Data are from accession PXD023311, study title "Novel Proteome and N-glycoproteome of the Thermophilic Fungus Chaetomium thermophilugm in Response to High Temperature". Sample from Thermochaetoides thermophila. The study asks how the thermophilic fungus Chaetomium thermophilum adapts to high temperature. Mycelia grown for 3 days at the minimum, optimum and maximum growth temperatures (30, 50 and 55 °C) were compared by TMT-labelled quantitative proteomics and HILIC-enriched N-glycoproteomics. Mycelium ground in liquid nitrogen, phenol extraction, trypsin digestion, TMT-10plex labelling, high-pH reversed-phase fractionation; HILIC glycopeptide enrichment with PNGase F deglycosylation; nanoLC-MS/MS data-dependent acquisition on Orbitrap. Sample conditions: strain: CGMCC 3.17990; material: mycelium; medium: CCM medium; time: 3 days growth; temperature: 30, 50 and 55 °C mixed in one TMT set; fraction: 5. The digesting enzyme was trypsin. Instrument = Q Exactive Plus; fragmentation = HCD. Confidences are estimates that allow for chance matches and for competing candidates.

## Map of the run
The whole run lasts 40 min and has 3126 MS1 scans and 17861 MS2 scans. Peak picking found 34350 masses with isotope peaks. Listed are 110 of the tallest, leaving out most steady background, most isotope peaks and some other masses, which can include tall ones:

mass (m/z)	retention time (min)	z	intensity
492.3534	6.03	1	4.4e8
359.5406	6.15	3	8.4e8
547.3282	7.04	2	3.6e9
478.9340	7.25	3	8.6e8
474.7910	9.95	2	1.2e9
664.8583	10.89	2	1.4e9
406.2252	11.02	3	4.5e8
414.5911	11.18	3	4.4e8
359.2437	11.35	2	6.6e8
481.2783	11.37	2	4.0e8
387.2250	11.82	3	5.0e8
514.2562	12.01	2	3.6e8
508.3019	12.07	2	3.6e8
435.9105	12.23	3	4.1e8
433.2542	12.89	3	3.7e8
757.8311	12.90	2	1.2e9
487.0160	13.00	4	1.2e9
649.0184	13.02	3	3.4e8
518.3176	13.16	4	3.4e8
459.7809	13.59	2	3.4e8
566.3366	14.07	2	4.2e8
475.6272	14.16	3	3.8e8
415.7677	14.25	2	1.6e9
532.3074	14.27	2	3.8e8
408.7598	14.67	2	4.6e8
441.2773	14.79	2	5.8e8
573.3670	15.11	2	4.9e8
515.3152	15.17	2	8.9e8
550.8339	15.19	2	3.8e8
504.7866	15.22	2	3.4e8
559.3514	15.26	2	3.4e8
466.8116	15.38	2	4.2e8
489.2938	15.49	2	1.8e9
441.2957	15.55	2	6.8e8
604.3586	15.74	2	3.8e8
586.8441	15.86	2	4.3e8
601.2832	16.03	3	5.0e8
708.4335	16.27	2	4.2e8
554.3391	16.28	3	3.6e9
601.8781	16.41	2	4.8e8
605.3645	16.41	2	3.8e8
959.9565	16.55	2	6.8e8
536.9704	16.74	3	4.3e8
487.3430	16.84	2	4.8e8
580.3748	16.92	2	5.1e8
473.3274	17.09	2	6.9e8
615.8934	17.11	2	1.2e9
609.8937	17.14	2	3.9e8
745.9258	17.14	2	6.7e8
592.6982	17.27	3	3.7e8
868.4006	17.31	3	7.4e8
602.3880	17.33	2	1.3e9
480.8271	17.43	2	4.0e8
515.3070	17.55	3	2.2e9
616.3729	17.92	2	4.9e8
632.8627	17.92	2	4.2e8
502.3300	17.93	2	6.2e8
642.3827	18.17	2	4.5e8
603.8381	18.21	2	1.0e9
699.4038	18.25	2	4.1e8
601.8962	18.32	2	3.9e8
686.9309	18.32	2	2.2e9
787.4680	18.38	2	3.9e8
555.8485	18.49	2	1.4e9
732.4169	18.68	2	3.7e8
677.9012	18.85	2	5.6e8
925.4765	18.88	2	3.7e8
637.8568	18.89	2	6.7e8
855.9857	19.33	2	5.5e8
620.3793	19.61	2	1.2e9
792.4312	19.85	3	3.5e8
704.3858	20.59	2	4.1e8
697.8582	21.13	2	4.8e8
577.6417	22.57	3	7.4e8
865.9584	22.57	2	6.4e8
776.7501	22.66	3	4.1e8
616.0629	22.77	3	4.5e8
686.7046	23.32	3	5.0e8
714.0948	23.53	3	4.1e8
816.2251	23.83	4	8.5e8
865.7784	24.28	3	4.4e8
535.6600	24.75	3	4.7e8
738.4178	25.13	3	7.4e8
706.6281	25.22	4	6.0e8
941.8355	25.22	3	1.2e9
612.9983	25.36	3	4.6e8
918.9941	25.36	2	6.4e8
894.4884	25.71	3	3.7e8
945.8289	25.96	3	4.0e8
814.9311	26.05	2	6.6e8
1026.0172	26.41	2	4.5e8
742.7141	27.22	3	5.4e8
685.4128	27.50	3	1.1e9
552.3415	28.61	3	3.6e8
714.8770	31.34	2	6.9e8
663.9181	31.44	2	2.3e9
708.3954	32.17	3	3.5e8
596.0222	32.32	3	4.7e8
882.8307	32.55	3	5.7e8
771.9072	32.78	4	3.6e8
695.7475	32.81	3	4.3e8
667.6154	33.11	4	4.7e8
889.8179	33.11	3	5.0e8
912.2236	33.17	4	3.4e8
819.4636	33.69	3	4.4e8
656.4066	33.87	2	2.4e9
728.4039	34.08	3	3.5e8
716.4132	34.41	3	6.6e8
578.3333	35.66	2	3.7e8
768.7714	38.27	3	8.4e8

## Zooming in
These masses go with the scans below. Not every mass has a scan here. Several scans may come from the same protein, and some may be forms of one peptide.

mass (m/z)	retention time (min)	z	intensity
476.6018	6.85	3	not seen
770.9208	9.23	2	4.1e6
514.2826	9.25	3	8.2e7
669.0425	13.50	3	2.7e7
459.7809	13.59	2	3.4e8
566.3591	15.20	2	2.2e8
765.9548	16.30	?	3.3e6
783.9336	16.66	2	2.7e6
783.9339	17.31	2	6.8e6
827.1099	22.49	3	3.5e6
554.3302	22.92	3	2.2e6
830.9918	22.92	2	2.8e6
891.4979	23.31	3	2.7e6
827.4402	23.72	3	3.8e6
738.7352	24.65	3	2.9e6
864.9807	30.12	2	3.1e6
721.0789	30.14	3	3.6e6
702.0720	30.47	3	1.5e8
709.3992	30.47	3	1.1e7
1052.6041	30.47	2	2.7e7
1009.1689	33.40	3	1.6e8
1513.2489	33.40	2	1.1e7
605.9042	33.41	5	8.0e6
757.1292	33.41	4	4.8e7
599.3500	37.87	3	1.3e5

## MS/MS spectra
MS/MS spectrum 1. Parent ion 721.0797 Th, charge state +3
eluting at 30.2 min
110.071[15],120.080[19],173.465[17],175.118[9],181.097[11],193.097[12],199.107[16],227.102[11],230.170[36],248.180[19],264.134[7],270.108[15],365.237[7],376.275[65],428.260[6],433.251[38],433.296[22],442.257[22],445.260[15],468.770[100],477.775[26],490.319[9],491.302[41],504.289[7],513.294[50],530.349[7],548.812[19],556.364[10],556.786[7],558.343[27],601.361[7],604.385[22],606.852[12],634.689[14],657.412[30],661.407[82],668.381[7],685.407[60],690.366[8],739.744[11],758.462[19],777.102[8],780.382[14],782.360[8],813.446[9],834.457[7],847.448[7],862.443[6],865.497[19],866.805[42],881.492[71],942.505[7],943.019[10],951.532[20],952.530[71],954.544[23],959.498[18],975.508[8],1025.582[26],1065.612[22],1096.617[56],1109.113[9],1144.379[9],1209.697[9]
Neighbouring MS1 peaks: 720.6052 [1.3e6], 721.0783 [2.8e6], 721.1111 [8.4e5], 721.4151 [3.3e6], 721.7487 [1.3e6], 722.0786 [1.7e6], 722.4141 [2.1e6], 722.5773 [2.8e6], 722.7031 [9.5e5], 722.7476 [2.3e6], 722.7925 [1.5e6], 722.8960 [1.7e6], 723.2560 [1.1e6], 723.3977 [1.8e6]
Interpreted peaks: none made
Match: no confident match

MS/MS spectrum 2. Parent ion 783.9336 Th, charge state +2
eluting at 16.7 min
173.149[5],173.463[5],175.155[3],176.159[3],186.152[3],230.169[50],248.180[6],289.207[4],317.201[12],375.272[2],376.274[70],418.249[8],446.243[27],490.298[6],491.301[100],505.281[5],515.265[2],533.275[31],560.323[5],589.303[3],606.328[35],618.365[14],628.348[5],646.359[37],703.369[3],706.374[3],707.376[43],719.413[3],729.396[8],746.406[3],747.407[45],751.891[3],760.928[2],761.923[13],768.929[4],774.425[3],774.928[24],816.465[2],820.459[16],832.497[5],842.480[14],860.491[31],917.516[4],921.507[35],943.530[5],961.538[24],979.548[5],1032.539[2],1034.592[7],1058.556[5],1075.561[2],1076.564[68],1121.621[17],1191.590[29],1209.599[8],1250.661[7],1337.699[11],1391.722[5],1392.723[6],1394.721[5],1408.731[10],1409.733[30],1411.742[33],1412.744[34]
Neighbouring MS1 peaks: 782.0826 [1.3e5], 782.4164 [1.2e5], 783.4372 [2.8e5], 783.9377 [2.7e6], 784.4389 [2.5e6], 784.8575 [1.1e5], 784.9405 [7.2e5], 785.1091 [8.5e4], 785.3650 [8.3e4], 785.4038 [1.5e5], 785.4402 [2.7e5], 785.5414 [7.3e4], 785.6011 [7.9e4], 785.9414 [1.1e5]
Interpreted peaks: tag ion at 230.169, a1 at 289.207, b1 at 317.201, y1 at 376.274, a2 at 418.249, b2 at 446.243, y2 at 491.301, a3 at 505.281, b3-H2O at 515.265, b3 at 533.275, y3-NH3 at 589.303, y3 at 606.328, a4 at 618.365, b4-H2O at 628.348, b4 at 646.359, y4 at 707.376, a5 at 719.413, b5-H2O at 729.396, b5 at 747.407, precursor-H2O 2+ at 774.928, y5 at 820.459, a6 at 832.497, b6-H2O at 842.480, b6 at 860.491, y6 at 921.507, b7-H2O at 943.530, b7 at 961.538, y7 at 1034.592, b8-H2O at 1058.556, b8 at 1076.564, y8 at 1121.621, b9 at 1191.590, y9 at 1250.661
Match: [+229.1629]-SESITITN[+0.9840]DK[+229.1629], 99%

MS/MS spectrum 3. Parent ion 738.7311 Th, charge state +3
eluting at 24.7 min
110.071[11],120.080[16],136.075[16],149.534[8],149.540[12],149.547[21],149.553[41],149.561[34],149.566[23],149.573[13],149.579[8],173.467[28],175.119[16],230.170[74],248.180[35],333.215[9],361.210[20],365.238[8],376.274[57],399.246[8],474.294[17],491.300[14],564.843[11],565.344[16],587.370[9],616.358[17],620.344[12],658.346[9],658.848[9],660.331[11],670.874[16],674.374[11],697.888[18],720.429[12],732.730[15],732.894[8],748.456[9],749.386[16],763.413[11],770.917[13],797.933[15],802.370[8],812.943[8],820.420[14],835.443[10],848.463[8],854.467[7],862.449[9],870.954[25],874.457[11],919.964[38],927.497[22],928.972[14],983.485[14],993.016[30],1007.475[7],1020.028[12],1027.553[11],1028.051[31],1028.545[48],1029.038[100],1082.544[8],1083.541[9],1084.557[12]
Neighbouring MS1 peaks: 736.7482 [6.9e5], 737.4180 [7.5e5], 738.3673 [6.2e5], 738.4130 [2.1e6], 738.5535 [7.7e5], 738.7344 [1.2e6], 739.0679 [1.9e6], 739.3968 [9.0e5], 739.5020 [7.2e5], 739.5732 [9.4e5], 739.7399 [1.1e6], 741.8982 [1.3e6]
Interpreted peaks: imm Y at 136.075, tag ion at 230.170, a1 at 333.215, b1 at 361.210, y1 at 376.274, b2 at 474.294, y2 at 491.300, b7 2+ at 616.358, y3 at 620.344, y7 2+ at 670.874, b4 at 674.374, b8 2+ at 697.888, precursor-H2O 3+ at 732.730, y4 at 749.386, y9 2+ at 770.917, b10 2+ at 797.933, y5 at 820.420, y10 2+ at 835.443, b11 2+ at 862.449, y11 2+ at 870.954, b6 at 874.457, b12 2+ at 919.964, y12 2+ at 927.497, y6 at 983.485
Match: [+229.1629]-MIAEAEK[+229.1629]YAEEDK[+229.1629], 99%

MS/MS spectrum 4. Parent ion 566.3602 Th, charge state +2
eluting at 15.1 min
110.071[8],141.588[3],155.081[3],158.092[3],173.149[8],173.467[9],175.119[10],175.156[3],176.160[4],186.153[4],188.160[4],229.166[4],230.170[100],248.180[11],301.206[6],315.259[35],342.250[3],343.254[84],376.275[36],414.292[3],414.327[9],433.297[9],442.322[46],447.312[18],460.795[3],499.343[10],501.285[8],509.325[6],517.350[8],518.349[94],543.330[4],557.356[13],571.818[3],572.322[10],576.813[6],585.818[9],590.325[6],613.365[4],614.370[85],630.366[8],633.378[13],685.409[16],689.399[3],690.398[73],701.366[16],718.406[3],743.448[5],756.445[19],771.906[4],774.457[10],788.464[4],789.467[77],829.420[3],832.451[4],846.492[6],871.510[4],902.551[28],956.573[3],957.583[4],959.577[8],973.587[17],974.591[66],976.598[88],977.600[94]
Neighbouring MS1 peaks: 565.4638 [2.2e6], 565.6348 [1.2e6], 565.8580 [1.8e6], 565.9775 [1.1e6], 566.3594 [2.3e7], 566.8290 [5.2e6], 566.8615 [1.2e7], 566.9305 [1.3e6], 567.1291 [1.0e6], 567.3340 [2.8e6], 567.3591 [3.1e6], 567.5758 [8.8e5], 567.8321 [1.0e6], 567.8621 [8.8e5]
Interpreted peaks: tag ion at 230.170, a1 at 315.259, b1 at 343.254, y1 at 376.275, a2 at 414.327, b2 at 442.322, y2 at 447.312, b3 at 499.343, y3 at 518.349, precursor-H2O 2+ at 557.356, b4 at 614.370, y4 at 633.378, b5 at 685.409, y5 at 690.398, b6 at 756.445, y6 at 789.467
Match: [+229.1629]-LVGDAAK[+229.1629], 99%

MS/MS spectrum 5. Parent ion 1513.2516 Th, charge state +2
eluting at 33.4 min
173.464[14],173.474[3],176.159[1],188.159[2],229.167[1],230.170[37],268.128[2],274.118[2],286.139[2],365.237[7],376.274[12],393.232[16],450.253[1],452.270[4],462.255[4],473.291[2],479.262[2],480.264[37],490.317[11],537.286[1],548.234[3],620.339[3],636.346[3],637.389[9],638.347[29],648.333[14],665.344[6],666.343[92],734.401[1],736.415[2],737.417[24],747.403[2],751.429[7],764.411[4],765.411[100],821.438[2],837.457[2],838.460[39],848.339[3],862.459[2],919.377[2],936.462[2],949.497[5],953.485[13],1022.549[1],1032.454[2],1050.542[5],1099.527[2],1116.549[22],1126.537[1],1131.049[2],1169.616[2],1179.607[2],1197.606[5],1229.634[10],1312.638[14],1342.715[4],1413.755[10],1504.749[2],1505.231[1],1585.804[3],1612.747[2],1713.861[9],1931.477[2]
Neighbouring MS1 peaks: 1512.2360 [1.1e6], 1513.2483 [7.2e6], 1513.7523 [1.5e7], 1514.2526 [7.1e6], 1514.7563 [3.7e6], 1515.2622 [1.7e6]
Interpreted peaks: tag ion at 230.170, PST-H2O internal at 268.128, SW internal at 274.118, PST internal at 286.139, a1 at 365.237, y1 at 376.274, b1 at 393.232, a2 at 452.270, b2-H2O at 462.255, y2-NH3 at 473.291, b2 at 480.264, y2 at 490.317, PSTFN[+0.9840] internal at 548.234, y3 at 637.389, a3 at 638.347, b3-H2O at 648.333, b3 at 666.343, y4-NH3 at 734.401, a4 at 737.417, b4-H2O at 747.403, y4 at 751.429, b4 at 765.411, y5-NH3 at 821.438, y5 at 838.460, b5 at 862.459, y6-NH3 at 936.462, b6 at 949.497, y6 at 953.485, a7 at 1022.549, b7 at 1050.542, y7-NH3 at 1099.527, y7 at 1116.549, y19 2+ at 1131.049, a8 at 1169.616, b8-H2O at 1179.607, b8 at 1197.606, y8 at 1229.634, b9 at 1312.638, y9 at 1342.715, y10 at 1413.755, precursor-NH3 2+ at 1504.749, y12 at 1585.804, b13 at 1612.747, y14 at 1713.861
Match: [+229.1629]-YSWVPSTFN[+0.9840]GAGDALIYDSNFNK[+229.1629], 99%

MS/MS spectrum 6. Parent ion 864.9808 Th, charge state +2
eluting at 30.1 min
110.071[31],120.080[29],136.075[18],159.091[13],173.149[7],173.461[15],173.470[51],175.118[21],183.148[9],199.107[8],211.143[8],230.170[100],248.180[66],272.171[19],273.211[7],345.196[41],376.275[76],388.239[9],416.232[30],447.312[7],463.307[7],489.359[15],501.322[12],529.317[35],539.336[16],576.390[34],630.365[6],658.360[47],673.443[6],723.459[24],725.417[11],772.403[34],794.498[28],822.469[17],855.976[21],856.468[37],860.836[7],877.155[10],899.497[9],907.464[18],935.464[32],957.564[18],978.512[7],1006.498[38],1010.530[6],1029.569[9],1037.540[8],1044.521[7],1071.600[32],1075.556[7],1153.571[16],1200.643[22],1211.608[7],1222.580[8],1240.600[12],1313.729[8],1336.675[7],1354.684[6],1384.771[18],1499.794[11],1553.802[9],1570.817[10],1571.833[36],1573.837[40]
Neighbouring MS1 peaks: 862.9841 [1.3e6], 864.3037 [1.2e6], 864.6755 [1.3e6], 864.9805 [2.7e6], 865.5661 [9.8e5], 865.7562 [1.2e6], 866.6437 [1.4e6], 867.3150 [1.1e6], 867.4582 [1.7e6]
Interpreted peaks: imm F at 120.080, imm Y at 136.075, tag ion at 230.170, b1 at 345.196, y1 at 376.275, a2 at 388.239, b2 at 416.232, y2 at 489.359, a3 at 501.322, b3 at 529.317, y3 at 576.390, a4 at 630.365, b4 at 658.360, y4 at 723.459, b5 at 772.403, y5 at 794.498, precursor-H2O 2+ at 855.976, precursor-NH3 2+ at 856.468, a6 at 907.464, b6 at 935.464, y6 at 957.564, a7 at 978.512, b7 at 1006.498, y7 at 1071.600, b8 at 1153.571, y8 at 1200.643, b9-H2O at 1222.580, b9 at 1240.600, y9 at 1313.729, y10 at 1384.771
Match: [+229.1629]-N[+0.9840]ALENYAFSLK[+229.1629], 99%

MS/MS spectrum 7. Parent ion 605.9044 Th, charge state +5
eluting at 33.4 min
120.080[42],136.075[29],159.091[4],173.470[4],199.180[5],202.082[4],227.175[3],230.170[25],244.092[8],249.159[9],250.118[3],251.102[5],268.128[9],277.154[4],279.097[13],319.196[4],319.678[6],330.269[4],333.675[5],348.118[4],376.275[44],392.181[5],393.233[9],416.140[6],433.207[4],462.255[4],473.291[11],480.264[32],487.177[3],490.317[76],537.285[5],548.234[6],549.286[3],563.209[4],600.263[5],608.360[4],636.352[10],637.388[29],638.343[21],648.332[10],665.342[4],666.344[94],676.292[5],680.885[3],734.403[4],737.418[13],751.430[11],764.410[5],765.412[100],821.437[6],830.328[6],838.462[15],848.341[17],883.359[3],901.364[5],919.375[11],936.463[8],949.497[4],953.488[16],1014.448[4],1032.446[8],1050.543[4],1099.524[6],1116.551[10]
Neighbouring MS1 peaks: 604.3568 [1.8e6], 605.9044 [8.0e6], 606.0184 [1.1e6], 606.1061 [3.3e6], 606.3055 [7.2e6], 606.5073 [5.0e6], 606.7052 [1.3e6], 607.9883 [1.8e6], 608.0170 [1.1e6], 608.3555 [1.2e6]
Same neutral mass as scan 5, in a different charge state and at about the same time. Shared peaks include that scan's b7, y1, y2, y3, y4, y5, y6 and y7.
Interpreted peaks: imm F at 120.080, imm Y at 136.075, imm W at 159.091, LI-CO internal at 199.180, SN internal at 202.082, LI internal at 227.175, tag ion at 230.170, N[+0.9840]GA internal at 244.092, IY-CO internal at 249.159, YD-CO internal at 251.102, IY internal at 277.154, YD internal at 279.097, y3 2+ at 319.196, y1 at 376.275, IYD internal at 392.181, b1 at 393.233, PSTF internal at 433.207, b2-H2O at 462.255, y2-NH3 at 473.291, b2 at 480.264, y2 at 490.317, PSTFN[+0.9840] internal at 548.234, y3 at 637.388, a3 at 638.343, b3-H2O at 648.332, b3 at 666.344, y4-NH3 at 734.403, a4 at 737.418, y4 at 751.430, b4 at 765.412, y5-NH3 at 821.437, y5 at 838.462, y6-NH3 at 936.463, b6 at 949.497, y6 at 953.488, b7 at 1050.543, y7-NH3 at 1099.524, y7 at 1116.551
Match: [+229.1629]-YSWVPSTFN[+0.9840]GAGDALIYDSNFNK[+229.1629], 90%

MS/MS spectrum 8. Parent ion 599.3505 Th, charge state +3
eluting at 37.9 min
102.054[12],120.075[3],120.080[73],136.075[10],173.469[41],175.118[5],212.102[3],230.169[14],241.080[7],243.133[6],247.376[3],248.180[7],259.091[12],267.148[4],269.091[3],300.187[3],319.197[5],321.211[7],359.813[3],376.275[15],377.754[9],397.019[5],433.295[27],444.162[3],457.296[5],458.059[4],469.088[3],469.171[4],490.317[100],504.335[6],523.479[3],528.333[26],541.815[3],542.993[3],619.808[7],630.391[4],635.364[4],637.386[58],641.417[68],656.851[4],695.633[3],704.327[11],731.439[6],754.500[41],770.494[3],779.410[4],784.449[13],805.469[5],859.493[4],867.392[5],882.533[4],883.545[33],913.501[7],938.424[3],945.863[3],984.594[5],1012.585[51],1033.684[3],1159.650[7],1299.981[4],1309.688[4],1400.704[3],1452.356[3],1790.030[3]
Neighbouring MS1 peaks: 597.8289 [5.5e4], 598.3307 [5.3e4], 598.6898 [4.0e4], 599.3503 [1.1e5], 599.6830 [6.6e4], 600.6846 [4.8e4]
Interpreted peaks: imm E at 102.054, imm F at 120.080, tag ion at 230.169, EE-H2O internal at 241.080, IE internal at 243.133, EE internal at 259.091, y4 2+ at 319.197, y1 at 376.275, y2 at 433.295, b2 at 457.296, y3 at 490.317, b3 at 528.333, y4 at 637.386, b4 at 641.417, b5 at 754.500, y5 at 784.449, b6 at 883.545, y6 at 913.501, a7 at 984.594, b7 at 1012.585, b8 at 1159.650
Match: [+229.1629]-VQALIEEFFGGK[+229.1629], 99%

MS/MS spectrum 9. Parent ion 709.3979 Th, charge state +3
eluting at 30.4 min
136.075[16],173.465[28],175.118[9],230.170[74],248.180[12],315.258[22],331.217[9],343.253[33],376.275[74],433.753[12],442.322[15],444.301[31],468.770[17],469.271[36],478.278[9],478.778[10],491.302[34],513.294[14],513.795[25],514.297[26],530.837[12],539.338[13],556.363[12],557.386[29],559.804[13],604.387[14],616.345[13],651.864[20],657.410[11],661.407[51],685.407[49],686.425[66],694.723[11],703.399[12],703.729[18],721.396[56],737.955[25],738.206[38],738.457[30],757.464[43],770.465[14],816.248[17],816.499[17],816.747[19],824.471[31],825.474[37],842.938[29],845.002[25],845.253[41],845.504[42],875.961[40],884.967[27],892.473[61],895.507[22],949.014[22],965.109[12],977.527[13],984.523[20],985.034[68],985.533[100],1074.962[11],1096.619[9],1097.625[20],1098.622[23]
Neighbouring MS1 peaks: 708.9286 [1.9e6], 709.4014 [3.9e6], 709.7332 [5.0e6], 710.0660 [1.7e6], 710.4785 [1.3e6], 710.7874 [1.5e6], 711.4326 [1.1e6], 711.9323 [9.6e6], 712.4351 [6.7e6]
Interpreted peaks: none made
Match: not identified

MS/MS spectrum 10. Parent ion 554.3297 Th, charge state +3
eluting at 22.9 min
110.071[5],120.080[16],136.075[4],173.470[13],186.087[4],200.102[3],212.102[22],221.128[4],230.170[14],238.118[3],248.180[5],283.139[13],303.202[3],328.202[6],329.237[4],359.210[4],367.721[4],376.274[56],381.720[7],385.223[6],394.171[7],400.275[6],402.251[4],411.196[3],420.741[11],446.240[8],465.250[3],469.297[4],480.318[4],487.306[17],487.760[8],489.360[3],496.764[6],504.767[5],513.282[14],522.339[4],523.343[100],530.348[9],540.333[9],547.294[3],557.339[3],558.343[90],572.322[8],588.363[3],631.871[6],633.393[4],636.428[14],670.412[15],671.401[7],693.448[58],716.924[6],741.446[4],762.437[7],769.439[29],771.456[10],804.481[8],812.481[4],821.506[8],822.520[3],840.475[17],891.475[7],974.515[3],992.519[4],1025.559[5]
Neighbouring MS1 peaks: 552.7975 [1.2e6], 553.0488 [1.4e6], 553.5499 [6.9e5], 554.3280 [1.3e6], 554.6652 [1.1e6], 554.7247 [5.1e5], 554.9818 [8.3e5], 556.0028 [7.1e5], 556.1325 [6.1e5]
Interpreted peaks: imm F at 120.080, NA internal at 186.087, AQ internal at 200.102, PN internal at 212.102, tag ion at 230.170, APN internal at 283.139, b1 at 329.237, y1 at 376.274, b2 at 400.275, PNAQ internal at 411.196, QGLF internal at 446.240, b3-H2O at 469.297, b3 at 487.306, y2 at 523.343, a4 at 530.348, b4-H2O at 540.333, b4 at 558.343, y3 at 636.428, y4 at 693.448, a6 at 741.446, b6 at 769.439, y5-NH3 at 804.481, a7 at 812.481, y5 at 821.506, b7 at 840.475, b9 at 1025.559
Match: [+229.1629]-VASAPNAQGLFK[+229.1629], 99%

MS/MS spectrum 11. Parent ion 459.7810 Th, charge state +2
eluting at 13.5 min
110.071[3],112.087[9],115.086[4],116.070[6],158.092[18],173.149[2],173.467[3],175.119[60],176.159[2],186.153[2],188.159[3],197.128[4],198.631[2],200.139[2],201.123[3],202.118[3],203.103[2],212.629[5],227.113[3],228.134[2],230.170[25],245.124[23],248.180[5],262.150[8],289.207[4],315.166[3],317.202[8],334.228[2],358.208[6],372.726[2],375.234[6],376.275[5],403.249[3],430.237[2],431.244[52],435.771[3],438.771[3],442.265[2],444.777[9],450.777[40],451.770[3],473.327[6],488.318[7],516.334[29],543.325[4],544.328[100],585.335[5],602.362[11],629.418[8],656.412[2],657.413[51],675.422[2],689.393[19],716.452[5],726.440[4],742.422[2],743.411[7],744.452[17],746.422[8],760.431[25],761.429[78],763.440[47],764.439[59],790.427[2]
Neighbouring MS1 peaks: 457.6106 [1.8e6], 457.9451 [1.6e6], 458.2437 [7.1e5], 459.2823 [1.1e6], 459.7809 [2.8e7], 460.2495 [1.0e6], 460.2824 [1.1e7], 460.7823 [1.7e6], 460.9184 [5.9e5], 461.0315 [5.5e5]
Interpreted peaks: imm R-NH3 at 112.087, y1-NH3 at 158.092, y1 at 175.119, SL internal at 201.123, tag ion at 230.170, y2-NH3 at 245.124, y2 at 262.150, y3-NH3 at 358.208, y3 at 375.234, a3 at 403.249, b3 at 431.244, precursor-H2O 2+ at 450.777, y4 at 488.318, a4 at 516.334, b4 at 544.328, a5 at 629.418, b5 at 657.413, b6-H2O at 726.440
Match: [+229.1629]-GGSLLSR, 30%

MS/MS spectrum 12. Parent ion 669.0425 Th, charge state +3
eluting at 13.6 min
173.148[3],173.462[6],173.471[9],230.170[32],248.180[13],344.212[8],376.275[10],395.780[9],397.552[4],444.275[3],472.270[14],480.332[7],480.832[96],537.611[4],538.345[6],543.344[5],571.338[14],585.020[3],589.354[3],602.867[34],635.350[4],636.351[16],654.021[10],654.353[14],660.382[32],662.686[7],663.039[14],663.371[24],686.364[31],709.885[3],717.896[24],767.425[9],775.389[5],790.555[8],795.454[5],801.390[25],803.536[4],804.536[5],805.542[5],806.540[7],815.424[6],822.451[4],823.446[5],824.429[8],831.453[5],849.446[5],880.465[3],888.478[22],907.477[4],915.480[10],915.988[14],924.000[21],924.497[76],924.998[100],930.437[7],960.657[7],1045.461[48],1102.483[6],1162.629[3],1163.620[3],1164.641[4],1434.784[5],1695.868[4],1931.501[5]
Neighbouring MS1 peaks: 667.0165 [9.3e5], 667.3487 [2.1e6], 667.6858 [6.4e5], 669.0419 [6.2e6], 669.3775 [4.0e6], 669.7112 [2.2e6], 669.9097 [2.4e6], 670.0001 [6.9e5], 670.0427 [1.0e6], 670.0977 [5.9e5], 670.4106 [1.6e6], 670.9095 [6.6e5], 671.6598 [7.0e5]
Interpreted peaks: tag ion at 230.170, b1 at 344.212, y1 at 376.275, y3 2+ at 395.780, a2 at 444.275, b2 at 472.270, y5 2+ at 480.832, y6 2+ at 538.345, a3 at 543.344, b3 at 571.338, y7 2+ at 602.867, y8 2+ at 660.382, precursor-H2O 3+ at 663.039, precursor-NH3 3+ at 663.371, b4 at 686.364, y9 2+ at 717.896, y10 2+ at 767.425, y3 at 790.555, b5 at 801.390, b11 2+ at 815.424, y11-H2O 2+ at 822.451, y11 2+ at 831.453, b6 at 930.437, y5 at 960.657, b7 at 1045.461, b8 at 1102.483, y9 at 1434.784
Match: [+229.1629]-NQVN[+0.9840]DEDGLGK[+229.1629]K[+229.1629], 99%

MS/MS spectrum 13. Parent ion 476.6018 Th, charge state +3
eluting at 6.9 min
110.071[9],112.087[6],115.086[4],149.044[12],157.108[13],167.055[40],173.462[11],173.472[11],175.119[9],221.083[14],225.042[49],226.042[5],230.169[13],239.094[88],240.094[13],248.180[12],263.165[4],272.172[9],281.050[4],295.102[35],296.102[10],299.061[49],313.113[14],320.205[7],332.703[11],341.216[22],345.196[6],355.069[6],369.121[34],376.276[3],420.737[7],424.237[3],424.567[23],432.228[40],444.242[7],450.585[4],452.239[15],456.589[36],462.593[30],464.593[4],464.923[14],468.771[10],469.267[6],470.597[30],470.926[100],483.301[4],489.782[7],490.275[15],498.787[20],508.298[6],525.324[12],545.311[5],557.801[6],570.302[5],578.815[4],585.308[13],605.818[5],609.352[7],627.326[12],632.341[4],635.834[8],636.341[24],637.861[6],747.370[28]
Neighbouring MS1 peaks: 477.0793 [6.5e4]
Interpreted peaks: imm R-NH3 at 112.087, y1-H2O at 157.108, y1 at 175.119, tag ion at 230.169, y4 2+ at 263.165, y2 at 272.172, y5-NH3 2+ at 332.703, y5 2+ at 341.216, b2 at 432.228, b6 2+ at 452.239, precursor-H2O 3+ at 470.597, precursor-NH3 3+ at 470.926, y8-H2O 2+ at 489.782, y8-NH3 2+ at 490.275, y8 2+ at 498.787, y4-NH3 at 508.298, y4 at 525.324, b3 at 545.311, b8-NH3 2+ at 570.302, b8 2+ at 578.815, b4 at 632.341, b5 at 747.370
Match: [+229.1629]-SDLSDRPRPR, 99%

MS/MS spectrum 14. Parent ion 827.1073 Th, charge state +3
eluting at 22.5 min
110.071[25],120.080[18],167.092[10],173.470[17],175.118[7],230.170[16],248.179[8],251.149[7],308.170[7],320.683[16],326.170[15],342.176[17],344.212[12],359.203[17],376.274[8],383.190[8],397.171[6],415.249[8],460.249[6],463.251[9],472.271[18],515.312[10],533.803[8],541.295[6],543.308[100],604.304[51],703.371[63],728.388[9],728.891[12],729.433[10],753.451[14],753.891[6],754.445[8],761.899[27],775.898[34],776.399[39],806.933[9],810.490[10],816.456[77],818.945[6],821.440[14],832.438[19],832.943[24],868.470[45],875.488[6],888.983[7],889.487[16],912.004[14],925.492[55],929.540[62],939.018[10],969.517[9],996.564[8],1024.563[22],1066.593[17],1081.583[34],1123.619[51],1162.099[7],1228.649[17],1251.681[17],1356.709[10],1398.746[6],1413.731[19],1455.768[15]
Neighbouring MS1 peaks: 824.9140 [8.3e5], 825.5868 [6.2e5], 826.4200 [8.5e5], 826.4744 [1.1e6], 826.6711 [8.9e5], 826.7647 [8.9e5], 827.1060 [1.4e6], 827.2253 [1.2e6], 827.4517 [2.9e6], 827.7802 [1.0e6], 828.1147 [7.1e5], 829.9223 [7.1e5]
Interpreted peaks: imm H at 110.071, imm F at 120.080, y1 at 175.118, tag ion at 230.170, HL internal at 251.149, GHL internal at 308.170, PID internal at 326.170, y3-NH3 at 342.176, b1 at 344.212, y3 at 359.203, PIDG internal at 383.190, b2 at 415.249, y4 at 460.249, b3 at 472.271, a4 at 515.312, y10 2+ at 533.803, b4 at 543.308, y6 at 604.304, y7 at 703.371, y14 2+ at 728.388, y14 2+ isotope at 728.891, b6 at 753.451, b14 2+ at 775.898, b14 2+ isotope at 776.399, y8 at 816.456, precursor-NH3 3+ at 821.440, b15 2+ at 832.438, b15 2+ isotope at 832.943, b7 at 868.470, b16 2+ at 888.983, b8 at 925.492, y9 at 929.540, a9 at 996.564, b9 at 1024.563, y10 at 1066.593, b10 at 1081.583, y11 at 1123.619, b11 at 1228.649, y12 at 1251.681, b12 at 1356.709, y13 at 1398.746, b13 at 1413.731, y14 at 1455.768
Match: [+229.1629]-NAGAPIDGVGFQGHLIVGSTPSR, 90%

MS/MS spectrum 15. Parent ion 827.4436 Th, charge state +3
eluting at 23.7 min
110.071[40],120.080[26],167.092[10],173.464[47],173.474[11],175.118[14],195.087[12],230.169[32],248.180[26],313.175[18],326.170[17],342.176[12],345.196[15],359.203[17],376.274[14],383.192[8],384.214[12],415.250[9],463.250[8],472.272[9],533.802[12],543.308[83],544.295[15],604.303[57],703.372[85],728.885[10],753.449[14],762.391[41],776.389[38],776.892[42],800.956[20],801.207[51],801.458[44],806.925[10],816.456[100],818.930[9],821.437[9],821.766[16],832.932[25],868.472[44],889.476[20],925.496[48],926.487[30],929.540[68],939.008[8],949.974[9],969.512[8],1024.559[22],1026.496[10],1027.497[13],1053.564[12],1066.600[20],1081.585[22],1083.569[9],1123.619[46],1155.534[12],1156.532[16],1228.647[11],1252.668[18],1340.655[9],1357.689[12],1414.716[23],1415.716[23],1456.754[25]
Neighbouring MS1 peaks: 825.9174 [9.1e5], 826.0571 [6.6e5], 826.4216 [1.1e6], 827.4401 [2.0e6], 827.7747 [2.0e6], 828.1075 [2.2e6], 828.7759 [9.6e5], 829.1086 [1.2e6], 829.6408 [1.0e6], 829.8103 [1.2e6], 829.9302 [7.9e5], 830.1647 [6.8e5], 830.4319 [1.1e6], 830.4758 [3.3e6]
Against scan 14, this peptide measures about 1.01 Da heavier. Recurring here: scan 14's y3, y6, y7, y8, y9, y10, y10 2+ and y11. Shifted by that mass, divided by the ion's charge: scan 14's b12 to 1357.689, b13 to 1414.716, b14 2+ to 776.389, b15 2+ to 832.932, b16 2+ to 889.476.
Interpreted peaks: imm H at 110.071, imm F at 120.080, GH-CO internal at 167.092, y1 at 175.118, GH internal at 195.087, tag ion at 230.169, PID internal at 326.170, y3-NH3 at 342.176, y3 at 359.203, PIDG internal at 383.192, b2 at 415.250, b3 at 472.272, y10 2+ at 533.802, b4 at 543.308, y6 at 604.303, y7 at 703.372, y14 2+ at 728.885, b6 at 753.449, b14 2+ at 776.389, b14 2+ isotope at 776.892, y16 2+ at 806.925, y8 at 816.456, precursor-H2O 3+ at 821.437, precursor-NH3 3+ at 821.766, b15 2+ at 832.932, b7 at 868.472, b16 2+ at 889.476, b8 at 925.496, y9 at 929.540, b17 2+ at 939.008, y19 2+ at 969.512, b9 at 1024.559, y10 at 1066.600, b10 at 1081.585, y11 at 1123.619, b11 at 1228.647, y12 at 1252.668, b12-NH3 at 1340.655, b12 at 1357.689, b13 at 1414.716, b13 isotope at 1415.716, y14 at 1456.754
Match: [+229.1629]-NAGAPIDGVGFQ[+0.9840]GHLIVGSTPSR, 99%

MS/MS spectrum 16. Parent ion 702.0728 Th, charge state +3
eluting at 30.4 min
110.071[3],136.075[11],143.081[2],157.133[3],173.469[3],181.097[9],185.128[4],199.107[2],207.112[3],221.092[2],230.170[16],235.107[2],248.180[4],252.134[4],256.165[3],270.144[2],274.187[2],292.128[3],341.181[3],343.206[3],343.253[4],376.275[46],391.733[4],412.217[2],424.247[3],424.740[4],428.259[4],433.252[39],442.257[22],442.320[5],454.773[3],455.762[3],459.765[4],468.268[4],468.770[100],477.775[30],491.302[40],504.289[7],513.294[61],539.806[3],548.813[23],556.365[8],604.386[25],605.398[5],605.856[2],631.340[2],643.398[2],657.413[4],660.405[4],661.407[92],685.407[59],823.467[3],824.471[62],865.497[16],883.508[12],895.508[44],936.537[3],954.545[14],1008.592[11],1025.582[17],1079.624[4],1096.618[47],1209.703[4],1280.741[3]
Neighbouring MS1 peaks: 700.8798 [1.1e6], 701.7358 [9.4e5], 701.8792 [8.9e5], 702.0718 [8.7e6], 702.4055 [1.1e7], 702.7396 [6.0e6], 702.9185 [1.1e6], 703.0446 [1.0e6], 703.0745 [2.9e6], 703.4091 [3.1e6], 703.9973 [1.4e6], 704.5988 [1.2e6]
Interpreted peaks: imm Y at 136.075, AA internal at 143.081, AI-CO internal at 157.133, PT-H2O internal at 181.097, AI internal at 185.128, PT internal at 199.107, AY-CO internal at 207.112, YG internal at 221.092, tag ion at 230.170, AY internal at 235.107, PTA-H2O internal at 252.134, AAI internal at 256.165, PTA internal at 270.144, AYG internal at 292.128, PTAA internal at 341.181, b1 at 343.253, y1 at 376.275, PTAAA internal at 412.217, b2 at 442.320, y2 at 491.302, b3 at 556.365, y3 at 604.386, y4-H2O at 643.398, a4 at 657.413, y4 at 661.407, b4 at 685.407, y5 at 824.471, b6-H2O at 865.497, b6 at 883.508, y6 at 895.508, b7-H2O at 936.537, b7 at 954.545, y7 at 1008.592, b8 at 1025.582, y8 at 1079.624, b9 at 1096.618, b10 at 1209.703, b11 at 1280.741
Match: [+229.1629]-IVNEPTAAAIAYGLDK[+229.1629], 99%

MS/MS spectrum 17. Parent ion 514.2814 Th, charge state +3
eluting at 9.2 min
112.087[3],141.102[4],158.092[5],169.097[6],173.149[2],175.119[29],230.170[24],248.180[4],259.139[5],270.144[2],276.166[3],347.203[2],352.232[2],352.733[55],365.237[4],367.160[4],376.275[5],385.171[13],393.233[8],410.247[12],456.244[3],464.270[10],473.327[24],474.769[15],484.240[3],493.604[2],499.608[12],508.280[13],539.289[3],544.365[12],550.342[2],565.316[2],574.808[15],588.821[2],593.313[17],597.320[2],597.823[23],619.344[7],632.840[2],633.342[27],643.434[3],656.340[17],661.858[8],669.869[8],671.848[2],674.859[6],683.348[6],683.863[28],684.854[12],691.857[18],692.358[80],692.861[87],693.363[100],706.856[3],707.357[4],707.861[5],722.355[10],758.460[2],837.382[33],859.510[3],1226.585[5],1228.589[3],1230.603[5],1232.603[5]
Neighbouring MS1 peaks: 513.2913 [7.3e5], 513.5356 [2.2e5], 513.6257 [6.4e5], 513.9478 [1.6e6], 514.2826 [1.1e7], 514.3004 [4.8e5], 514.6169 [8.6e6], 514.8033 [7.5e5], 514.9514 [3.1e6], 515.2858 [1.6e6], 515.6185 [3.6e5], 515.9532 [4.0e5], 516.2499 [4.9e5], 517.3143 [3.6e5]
Interpreted peaks: imm R-NH3 at 112.087, y1-NH3 at 158.092, y1 at 175.119, tag ion at 230.170, y2-NH3 at 259.139, y2 at 276.166, y3 at 347.203, y4 2+ at 352.733, a1 at 365.237, b1 at 393.233, y5 2+ at 410.247, b2 at 464.270, y6 2+ at 474.769, precursor-H2O 3+ at 508.280, y7 2+ at 539.289, a3 at 565.316, y8 2+ at 574.808, b6-H2O 2+ at 588.821, b3 at 593.313, b6 2+ at 597.823, b7 2+ at 633.342, b8-H2O 2+ at 674.859, b8 2+ at 683.863, b4 at 722.355, b5 at 837.382
Match: [+229.1629]-YAEEDK[+229.1629]ATR, 99%

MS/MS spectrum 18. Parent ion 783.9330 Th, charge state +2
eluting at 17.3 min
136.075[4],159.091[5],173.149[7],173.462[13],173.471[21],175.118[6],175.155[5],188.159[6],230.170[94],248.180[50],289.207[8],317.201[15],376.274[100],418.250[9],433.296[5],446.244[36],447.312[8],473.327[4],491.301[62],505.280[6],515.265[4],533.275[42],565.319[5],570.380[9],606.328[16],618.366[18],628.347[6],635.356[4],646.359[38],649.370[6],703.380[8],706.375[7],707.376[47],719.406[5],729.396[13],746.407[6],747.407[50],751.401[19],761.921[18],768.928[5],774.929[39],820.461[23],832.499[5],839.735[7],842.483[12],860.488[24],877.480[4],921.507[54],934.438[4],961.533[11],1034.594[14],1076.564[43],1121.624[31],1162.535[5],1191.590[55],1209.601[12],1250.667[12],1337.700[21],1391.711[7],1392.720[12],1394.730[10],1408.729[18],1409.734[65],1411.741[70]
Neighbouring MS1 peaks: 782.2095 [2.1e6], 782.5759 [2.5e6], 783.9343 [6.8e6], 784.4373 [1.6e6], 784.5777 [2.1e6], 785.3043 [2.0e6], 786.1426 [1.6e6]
The same precursor as scan 2. Recurring here: scan 2's y2, y3, y4, y5, y6, y7, y8 and y9.
Interpreted peaks: tag ion at 230.170, a1 at 289.207, b1 at 317.201, y1 at 376.274, a2 at 418.250, b2 at 446.244, y2 at 491.301, a3 at 505.280, b3-H2O at 515.265, b3 at 533.275, y3 at 606.328, a4 at 618.366, b4-H2O at 628.347, b4 at 646.359, y4 at 707.376, b5-H2O at 729.396, b5 at 747.407, precursor-H2O 2+ at 774.929, y5 at 820.461, a6 at 832.499, b6-H2O at 842.483, b6 at 860.488, y6 at 921.507, b7 at 961.533, y7 at 1034.594, b8 at 1076.564, y8 at 1121.624, b9 at 1191.590, y9 at 1250.667
Match: [+229.1629]-SESITITN[+0.9840]DK[+229.1629], 99%

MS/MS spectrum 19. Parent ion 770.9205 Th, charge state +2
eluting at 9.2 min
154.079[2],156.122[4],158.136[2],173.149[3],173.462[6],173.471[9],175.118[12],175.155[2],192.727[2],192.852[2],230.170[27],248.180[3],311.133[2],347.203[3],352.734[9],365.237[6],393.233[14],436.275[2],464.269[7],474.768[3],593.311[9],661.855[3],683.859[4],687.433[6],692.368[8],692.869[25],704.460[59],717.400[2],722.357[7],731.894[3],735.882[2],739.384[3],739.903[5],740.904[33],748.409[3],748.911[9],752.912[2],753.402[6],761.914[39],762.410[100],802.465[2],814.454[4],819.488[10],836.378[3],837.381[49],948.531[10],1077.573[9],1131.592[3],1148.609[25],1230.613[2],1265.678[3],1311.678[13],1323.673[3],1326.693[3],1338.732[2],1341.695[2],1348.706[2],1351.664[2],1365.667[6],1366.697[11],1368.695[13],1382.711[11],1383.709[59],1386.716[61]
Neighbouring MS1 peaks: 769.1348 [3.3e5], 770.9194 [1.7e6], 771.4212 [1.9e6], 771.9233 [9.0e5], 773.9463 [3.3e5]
Same neutral mass as scan 17, at another charge and at about the same time. Shared peaks include that scan's b3, b4, b5, b8 2+, y1, y3, y4 2+ and y6 2+.
Interpreted peaks: y1 at 175.118, tag ion at 230.170, y3 at 347.203, y4 2+ at 352.734, a1 at 365.237, b1 at 393.233, a2 at 436.275, b2 at 464.269, y6 2+ at 474.768, b3 at 593.311, b8 2+ at 683.859, y4-NH3 at 687.433, y4 at 704.460, b4 at 722.357, precursor-H2O 2+ at 761.914, precursor-NH3 2+ at 762.410, y5-NH3 at 802.465, y5 at 819.488, b5 at 837.381, y6 at 948.531, y7 at 1077.573, y8-NH3 at 1131.592, y8 at 1148.609, b7 at 1265.678, b8-H2O at 1348.706
Match: [+229.1629]-YAEEDK[+229.1629]ATR, 99%

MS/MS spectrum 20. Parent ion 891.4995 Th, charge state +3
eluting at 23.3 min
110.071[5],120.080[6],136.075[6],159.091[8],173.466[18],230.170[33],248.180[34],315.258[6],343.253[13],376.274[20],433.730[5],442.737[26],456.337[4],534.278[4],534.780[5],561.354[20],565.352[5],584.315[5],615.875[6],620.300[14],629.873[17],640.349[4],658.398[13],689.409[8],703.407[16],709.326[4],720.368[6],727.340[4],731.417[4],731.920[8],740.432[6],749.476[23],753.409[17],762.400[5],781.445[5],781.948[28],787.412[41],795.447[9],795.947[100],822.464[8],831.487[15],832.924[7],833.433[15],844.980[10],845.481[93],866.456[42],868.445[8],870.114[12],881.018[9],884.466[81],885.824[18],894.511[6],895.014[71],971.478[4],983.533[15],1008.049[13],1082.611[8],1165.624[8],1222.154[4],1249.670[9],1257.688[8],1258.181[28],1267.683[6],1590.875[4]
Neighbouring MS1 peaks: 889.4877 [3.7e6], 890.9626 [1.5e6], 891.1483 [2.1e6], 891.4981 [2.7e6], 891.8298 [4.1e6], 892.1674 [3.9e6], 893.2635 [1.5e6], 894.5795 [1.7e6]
Interpreted peaks: imm F at 120.080, tag ion at 230.170, a1 at 315.258, b1 at 343.253, y1 at 376.274, y6-H2O 2+ at 433.730, y6 2+ at 442.737, b2 at 456.337, y3 at 561.354, b6 2+ at 565.352, b7 2+ at 629.873, b4 at 658.398, b8 2+ at 703.407, b9 2+ at 731.920, y5 at 787.412, b10 2+ at 795.947, b11 2+ at 845.481, y6-H2O at 866.456, y6 at 884.466, precursor-NH3 3+ at 885.824, b12 2+ at 895.014, y7 at 983.533, y8 at 1082.611, y17 2+ at 1165.624, y10-H2O at 1249.670, y10 at 1267.683, b10 at 1590.875
Match: [+229.1629]-IISDK[+229.1629]NEFGQVVPEN[-17.0265]GQK[+229.1629], 70%

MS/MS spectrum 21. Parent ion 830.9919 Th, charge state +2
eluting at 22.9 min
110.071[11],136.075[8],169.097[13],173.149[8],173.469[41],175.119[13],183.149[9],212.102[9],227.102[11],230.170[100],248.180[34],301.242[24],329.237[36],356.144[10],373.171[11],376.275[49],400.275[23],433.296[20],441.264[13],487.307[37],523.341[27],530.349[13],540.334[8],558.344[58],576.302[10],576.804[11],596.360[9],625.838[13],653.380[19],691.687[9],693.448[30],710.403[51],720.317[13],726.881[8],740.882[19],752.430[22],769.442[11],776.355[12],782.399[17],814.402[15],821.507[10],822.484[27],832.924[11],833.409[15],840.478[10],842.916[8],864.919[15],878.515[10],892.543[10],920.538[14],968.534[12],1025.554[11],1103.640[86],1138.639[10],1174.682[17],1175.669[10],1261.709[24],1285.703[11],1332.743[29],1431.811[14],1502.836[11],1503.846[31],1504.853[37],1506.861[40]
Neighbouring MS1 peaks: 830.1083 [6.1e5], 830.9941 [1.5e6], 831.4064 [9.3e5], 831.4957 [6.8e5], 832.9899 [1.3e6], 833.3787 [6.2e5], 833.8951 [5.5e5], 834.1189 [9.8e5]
Same neutral mass as scan 10, in a different charge state and at about the same time. The peaks in common include that scan's b4, b6, b7, b9, y1, y2, y4 and y5.
Interpreted peaks: AP internal at 169.097, PN internal at 212.102, tag ion at 230.170, a1 at 301.242, b1 at 329.237, y1 at 376.275, b2 at 400.275, b3 at 487.307, y2 at 523.341, a4 at 530.349, b4-H2O at 540.334, b4 at 558.344, y4 at 693.448, b6 at 769.442, y5 at 821.507, precursor-NH3 2+ at 822.484, b7 at 840.478, y6 at 892.543, b8 at 968.534, b9 at 1025.554, y8 at 1103.640, b10 at 1138.639, y9 at 1174.682, y10 at 1261.709, b11 at 1285.703, y11 at 1332.743
Match: [+229.1629]-VASAPNAQGLFK[+229.1629], 99%

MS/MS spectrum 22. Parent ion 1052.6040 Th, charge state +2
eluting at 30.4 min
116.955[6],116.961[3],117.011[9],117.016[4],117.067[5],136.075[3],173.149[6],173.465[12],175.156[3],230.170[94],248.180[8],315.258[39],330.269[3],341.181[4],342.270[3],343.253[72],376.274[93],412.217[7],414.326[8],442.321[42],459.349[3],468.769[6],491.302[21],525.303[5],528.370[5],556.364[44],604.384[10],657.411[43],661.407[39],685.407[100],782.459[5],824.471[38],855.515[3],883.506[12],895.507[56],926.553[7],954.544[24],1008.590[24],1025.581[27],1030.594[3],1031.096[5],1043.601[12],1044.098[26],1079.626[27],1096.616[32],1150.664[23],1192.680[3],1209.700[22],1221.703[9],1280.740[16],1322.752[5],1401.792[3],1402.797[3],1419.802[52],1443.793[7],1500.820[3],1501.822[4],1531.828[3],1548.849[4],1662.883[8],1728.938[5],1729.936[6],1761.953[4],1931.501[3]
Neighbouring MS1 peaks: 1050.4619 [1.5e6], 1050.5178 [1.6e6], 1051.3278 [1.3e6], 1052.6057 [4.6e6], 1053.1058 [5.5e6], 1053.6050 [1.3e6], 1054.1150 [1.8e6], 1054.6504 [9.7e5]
Same neutral mass as scan 16, at another charge and at about the same time. Shared peaks include that scan's y1, y2, y3, y4, y5, y6, y7 and y8.
Interpreted peaks: imm Y at 136.075, tag ion at 230.170, a1 at 315.258, PTAA internal at 341.181, b1 at 343.253, y1 at 376.274, PTAAA internal at 412.217, a2 at 414.326, b2 at 442.321, y2 at 491.302, PTAAAI internal at 525.303, a3 at 528.370, b3 at 556.364, y3 at 604.384, a4 at 657.411, y4 at 661.407, b4 at 685.407, b5 at 782.459, y5 at 824.471, a6 at 855.515, b6 at 883.506, y6 at 895.507, a7 at 926.553, b7 at 954.544, y7 at 1008.590, b8 at 1025.581, precursor-H2O 2+ at 1043.601, precursor-NH3 2+ at 1044.098, y8 at 1079.626, b9 at 1096.616, y9 at 1150.664, b10-NH3 at 1192.680, b10 at 1209.700, y10 at 1221.703, b11 at 1280.740, y11 at 1322.752, y12-H2O at 1401.792, y12-H2O isotope at 1402.797, y12 at 1419.802, b12 at 1443.793, b13 at 1500.820, b13 isotope at 1501.822, y13-NH3 at 1531.828, y13 at 1548.849, y14 at 1662.883, b15 at 1728.938, b15 isotope at 1729.936, y15 at 1761.953
Match: [+229.1629]-IVNEPTAAAIAYGLDK[+229.1629], 99%

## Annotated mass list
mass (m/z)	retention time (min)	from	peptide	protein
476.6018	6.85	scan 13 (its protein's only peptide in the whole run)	[+229.1629]-SDLSDRPRPR	Uncharacterized protein (G0SF84) (rests on one peptide)
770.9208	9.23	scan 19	[+229.1629]-YAEEDK[+229.1629]ATR	Endoplasmic reticulum chaperone BiP (G0S916)
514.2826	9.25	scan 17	[+229.1629]-YAEEDK[+229.1629]ATR	Endoplasmic reticulum chaperone BiP (G0S916)
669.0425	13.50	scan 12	[+229.1629]-NQVN[+0.9840]DEDGLGK[+229.1629]K[+229.1629]	Endoplasmic reticulum chaperone BiP (G0S916)
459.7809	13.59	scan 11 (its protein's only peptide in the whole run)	[+229.1629]-GGSLLSR (only a guess)	Putative WD repeat protein (G0SFZ1), if the peptide is right (rests on one peptide)
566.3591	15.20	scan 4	[+229.1629]-LVGDAAK[+229.1629]	Endoplasmic reticulum chaperone BiP (G0S916)
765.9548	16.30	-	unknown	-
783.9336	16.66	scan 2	[+229.1629]-SESITITN[+0.9840]DK[+229.1629]	Endoplasmic reticulum chaperone BiP (G0S916)
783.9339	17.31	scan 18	[+229.1629]-SESITITN[+0.9840]DK[+229.1629]	Endoplasmic reticulum chaperone BiP (G0S916)
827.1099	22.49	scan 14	[+229.1629]-NAGAPIDGVGFQGHLIVGSTPSR	Beta-xylanase (G0SBF1)
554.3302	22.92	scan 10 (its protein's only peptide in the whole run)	[+229.1629]-VASAPNAQGLFK[+229.1629]	non-specific serine/threonine protein kinase (G0RY73) (rests on one peptide)
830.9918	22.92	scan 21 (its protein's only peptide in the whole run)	[+229.1629]-VASAPNAQGLFK[+229.1629]	non-specific serine/threonine protein kinase (G0RY73) (rests on one peptide)
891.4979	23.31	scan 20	[+229.1629]-IISDK[+229.1629]NEFGQVVPEN[-17.0265]GQK[+229.1629] (uncertain)	Beta-xylanase (G0SBF1), if the peptide is right
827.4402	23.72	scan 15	[+229.1629]-NAGAPIDGVGFQ[+0.9840]GHLIVGSTPSR	Beta-xylanase (G0SBF1)
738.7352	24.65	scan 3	[+229.1629]-MIAEAEK[+229.1629]YAEEDK[+229.1629]	Endoplasmic reticulum chaperone BiP (G0S916)
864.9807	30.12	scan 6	[+229.1629]-N[+0.9840]ALENYAFSLK[+229.1629]	Endoplasmic reticulum chaperone BiP (G0S916)
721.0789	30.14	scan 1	unknown	-
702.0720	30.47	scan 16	[+229.1629]-IVNEPTAAAIAYGLDK[+229.1629]	Endoplasmic reticulum chaperone BiP (G0S916)
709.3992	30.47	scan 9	unknown	-
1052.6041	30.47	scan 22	[+229.1629]-IVNEPTAAAIAYGLDK[+229.1629]	Endoplasmic reticulum chaperone BiP (G0S916)
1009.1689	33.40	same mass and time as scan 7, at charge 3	[+229.1629]-YSWVPSTFN[+0.9840]GAGDALIYDSNFNK[+229.1629]	Beta-xylanase (G0SBF1)
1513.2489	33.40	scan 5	[+229.1629]-YSWVPSTFN[+0.9840]GAGDALIYDSNFNK[+229.1629]	Beta-xylanase (G0SBF1)
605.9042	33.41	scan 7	[+229.1629]-YSWVPSTFN[+0.9840]GAGDALIYDSNFNK[+229.1629]	Beta-xylanase (G0SBF1)
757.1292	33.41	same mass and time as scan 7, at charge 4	[+229.1629]-YSWVPSTFN[+0.9840]GAGDALIYDSNFNK[+229.1629]	Beta-xylanase (G0SBF1)
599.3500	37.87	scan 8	[+229.1629]-VQALIEEFFGGK[+229.1629]	Endoplasmic reticulum chaperone BiP (G0S916)

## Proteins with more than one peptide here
- Scans 2, 3, 4, 6, 8, 12, 16, 17, 18, 19 and 22: 8 peptides of Endoplasmic reticulum chaperone BiP (CTHT_0044200, G0S916, Chaetomium thermophilum). These scans cover residues 86-92, 208-223, 381-392, 531-540, 551-566 and 573-595 of its 664 residues.
- Scans 5, 7, 14 and 15: 2 peptides of Beta-xylanase (CTHT_0050050, G0SBF1, Chaetomium thermophilum). These scans cover residues 214-236 and 304-326 of its 628 residues. Scan 20 may belong here too.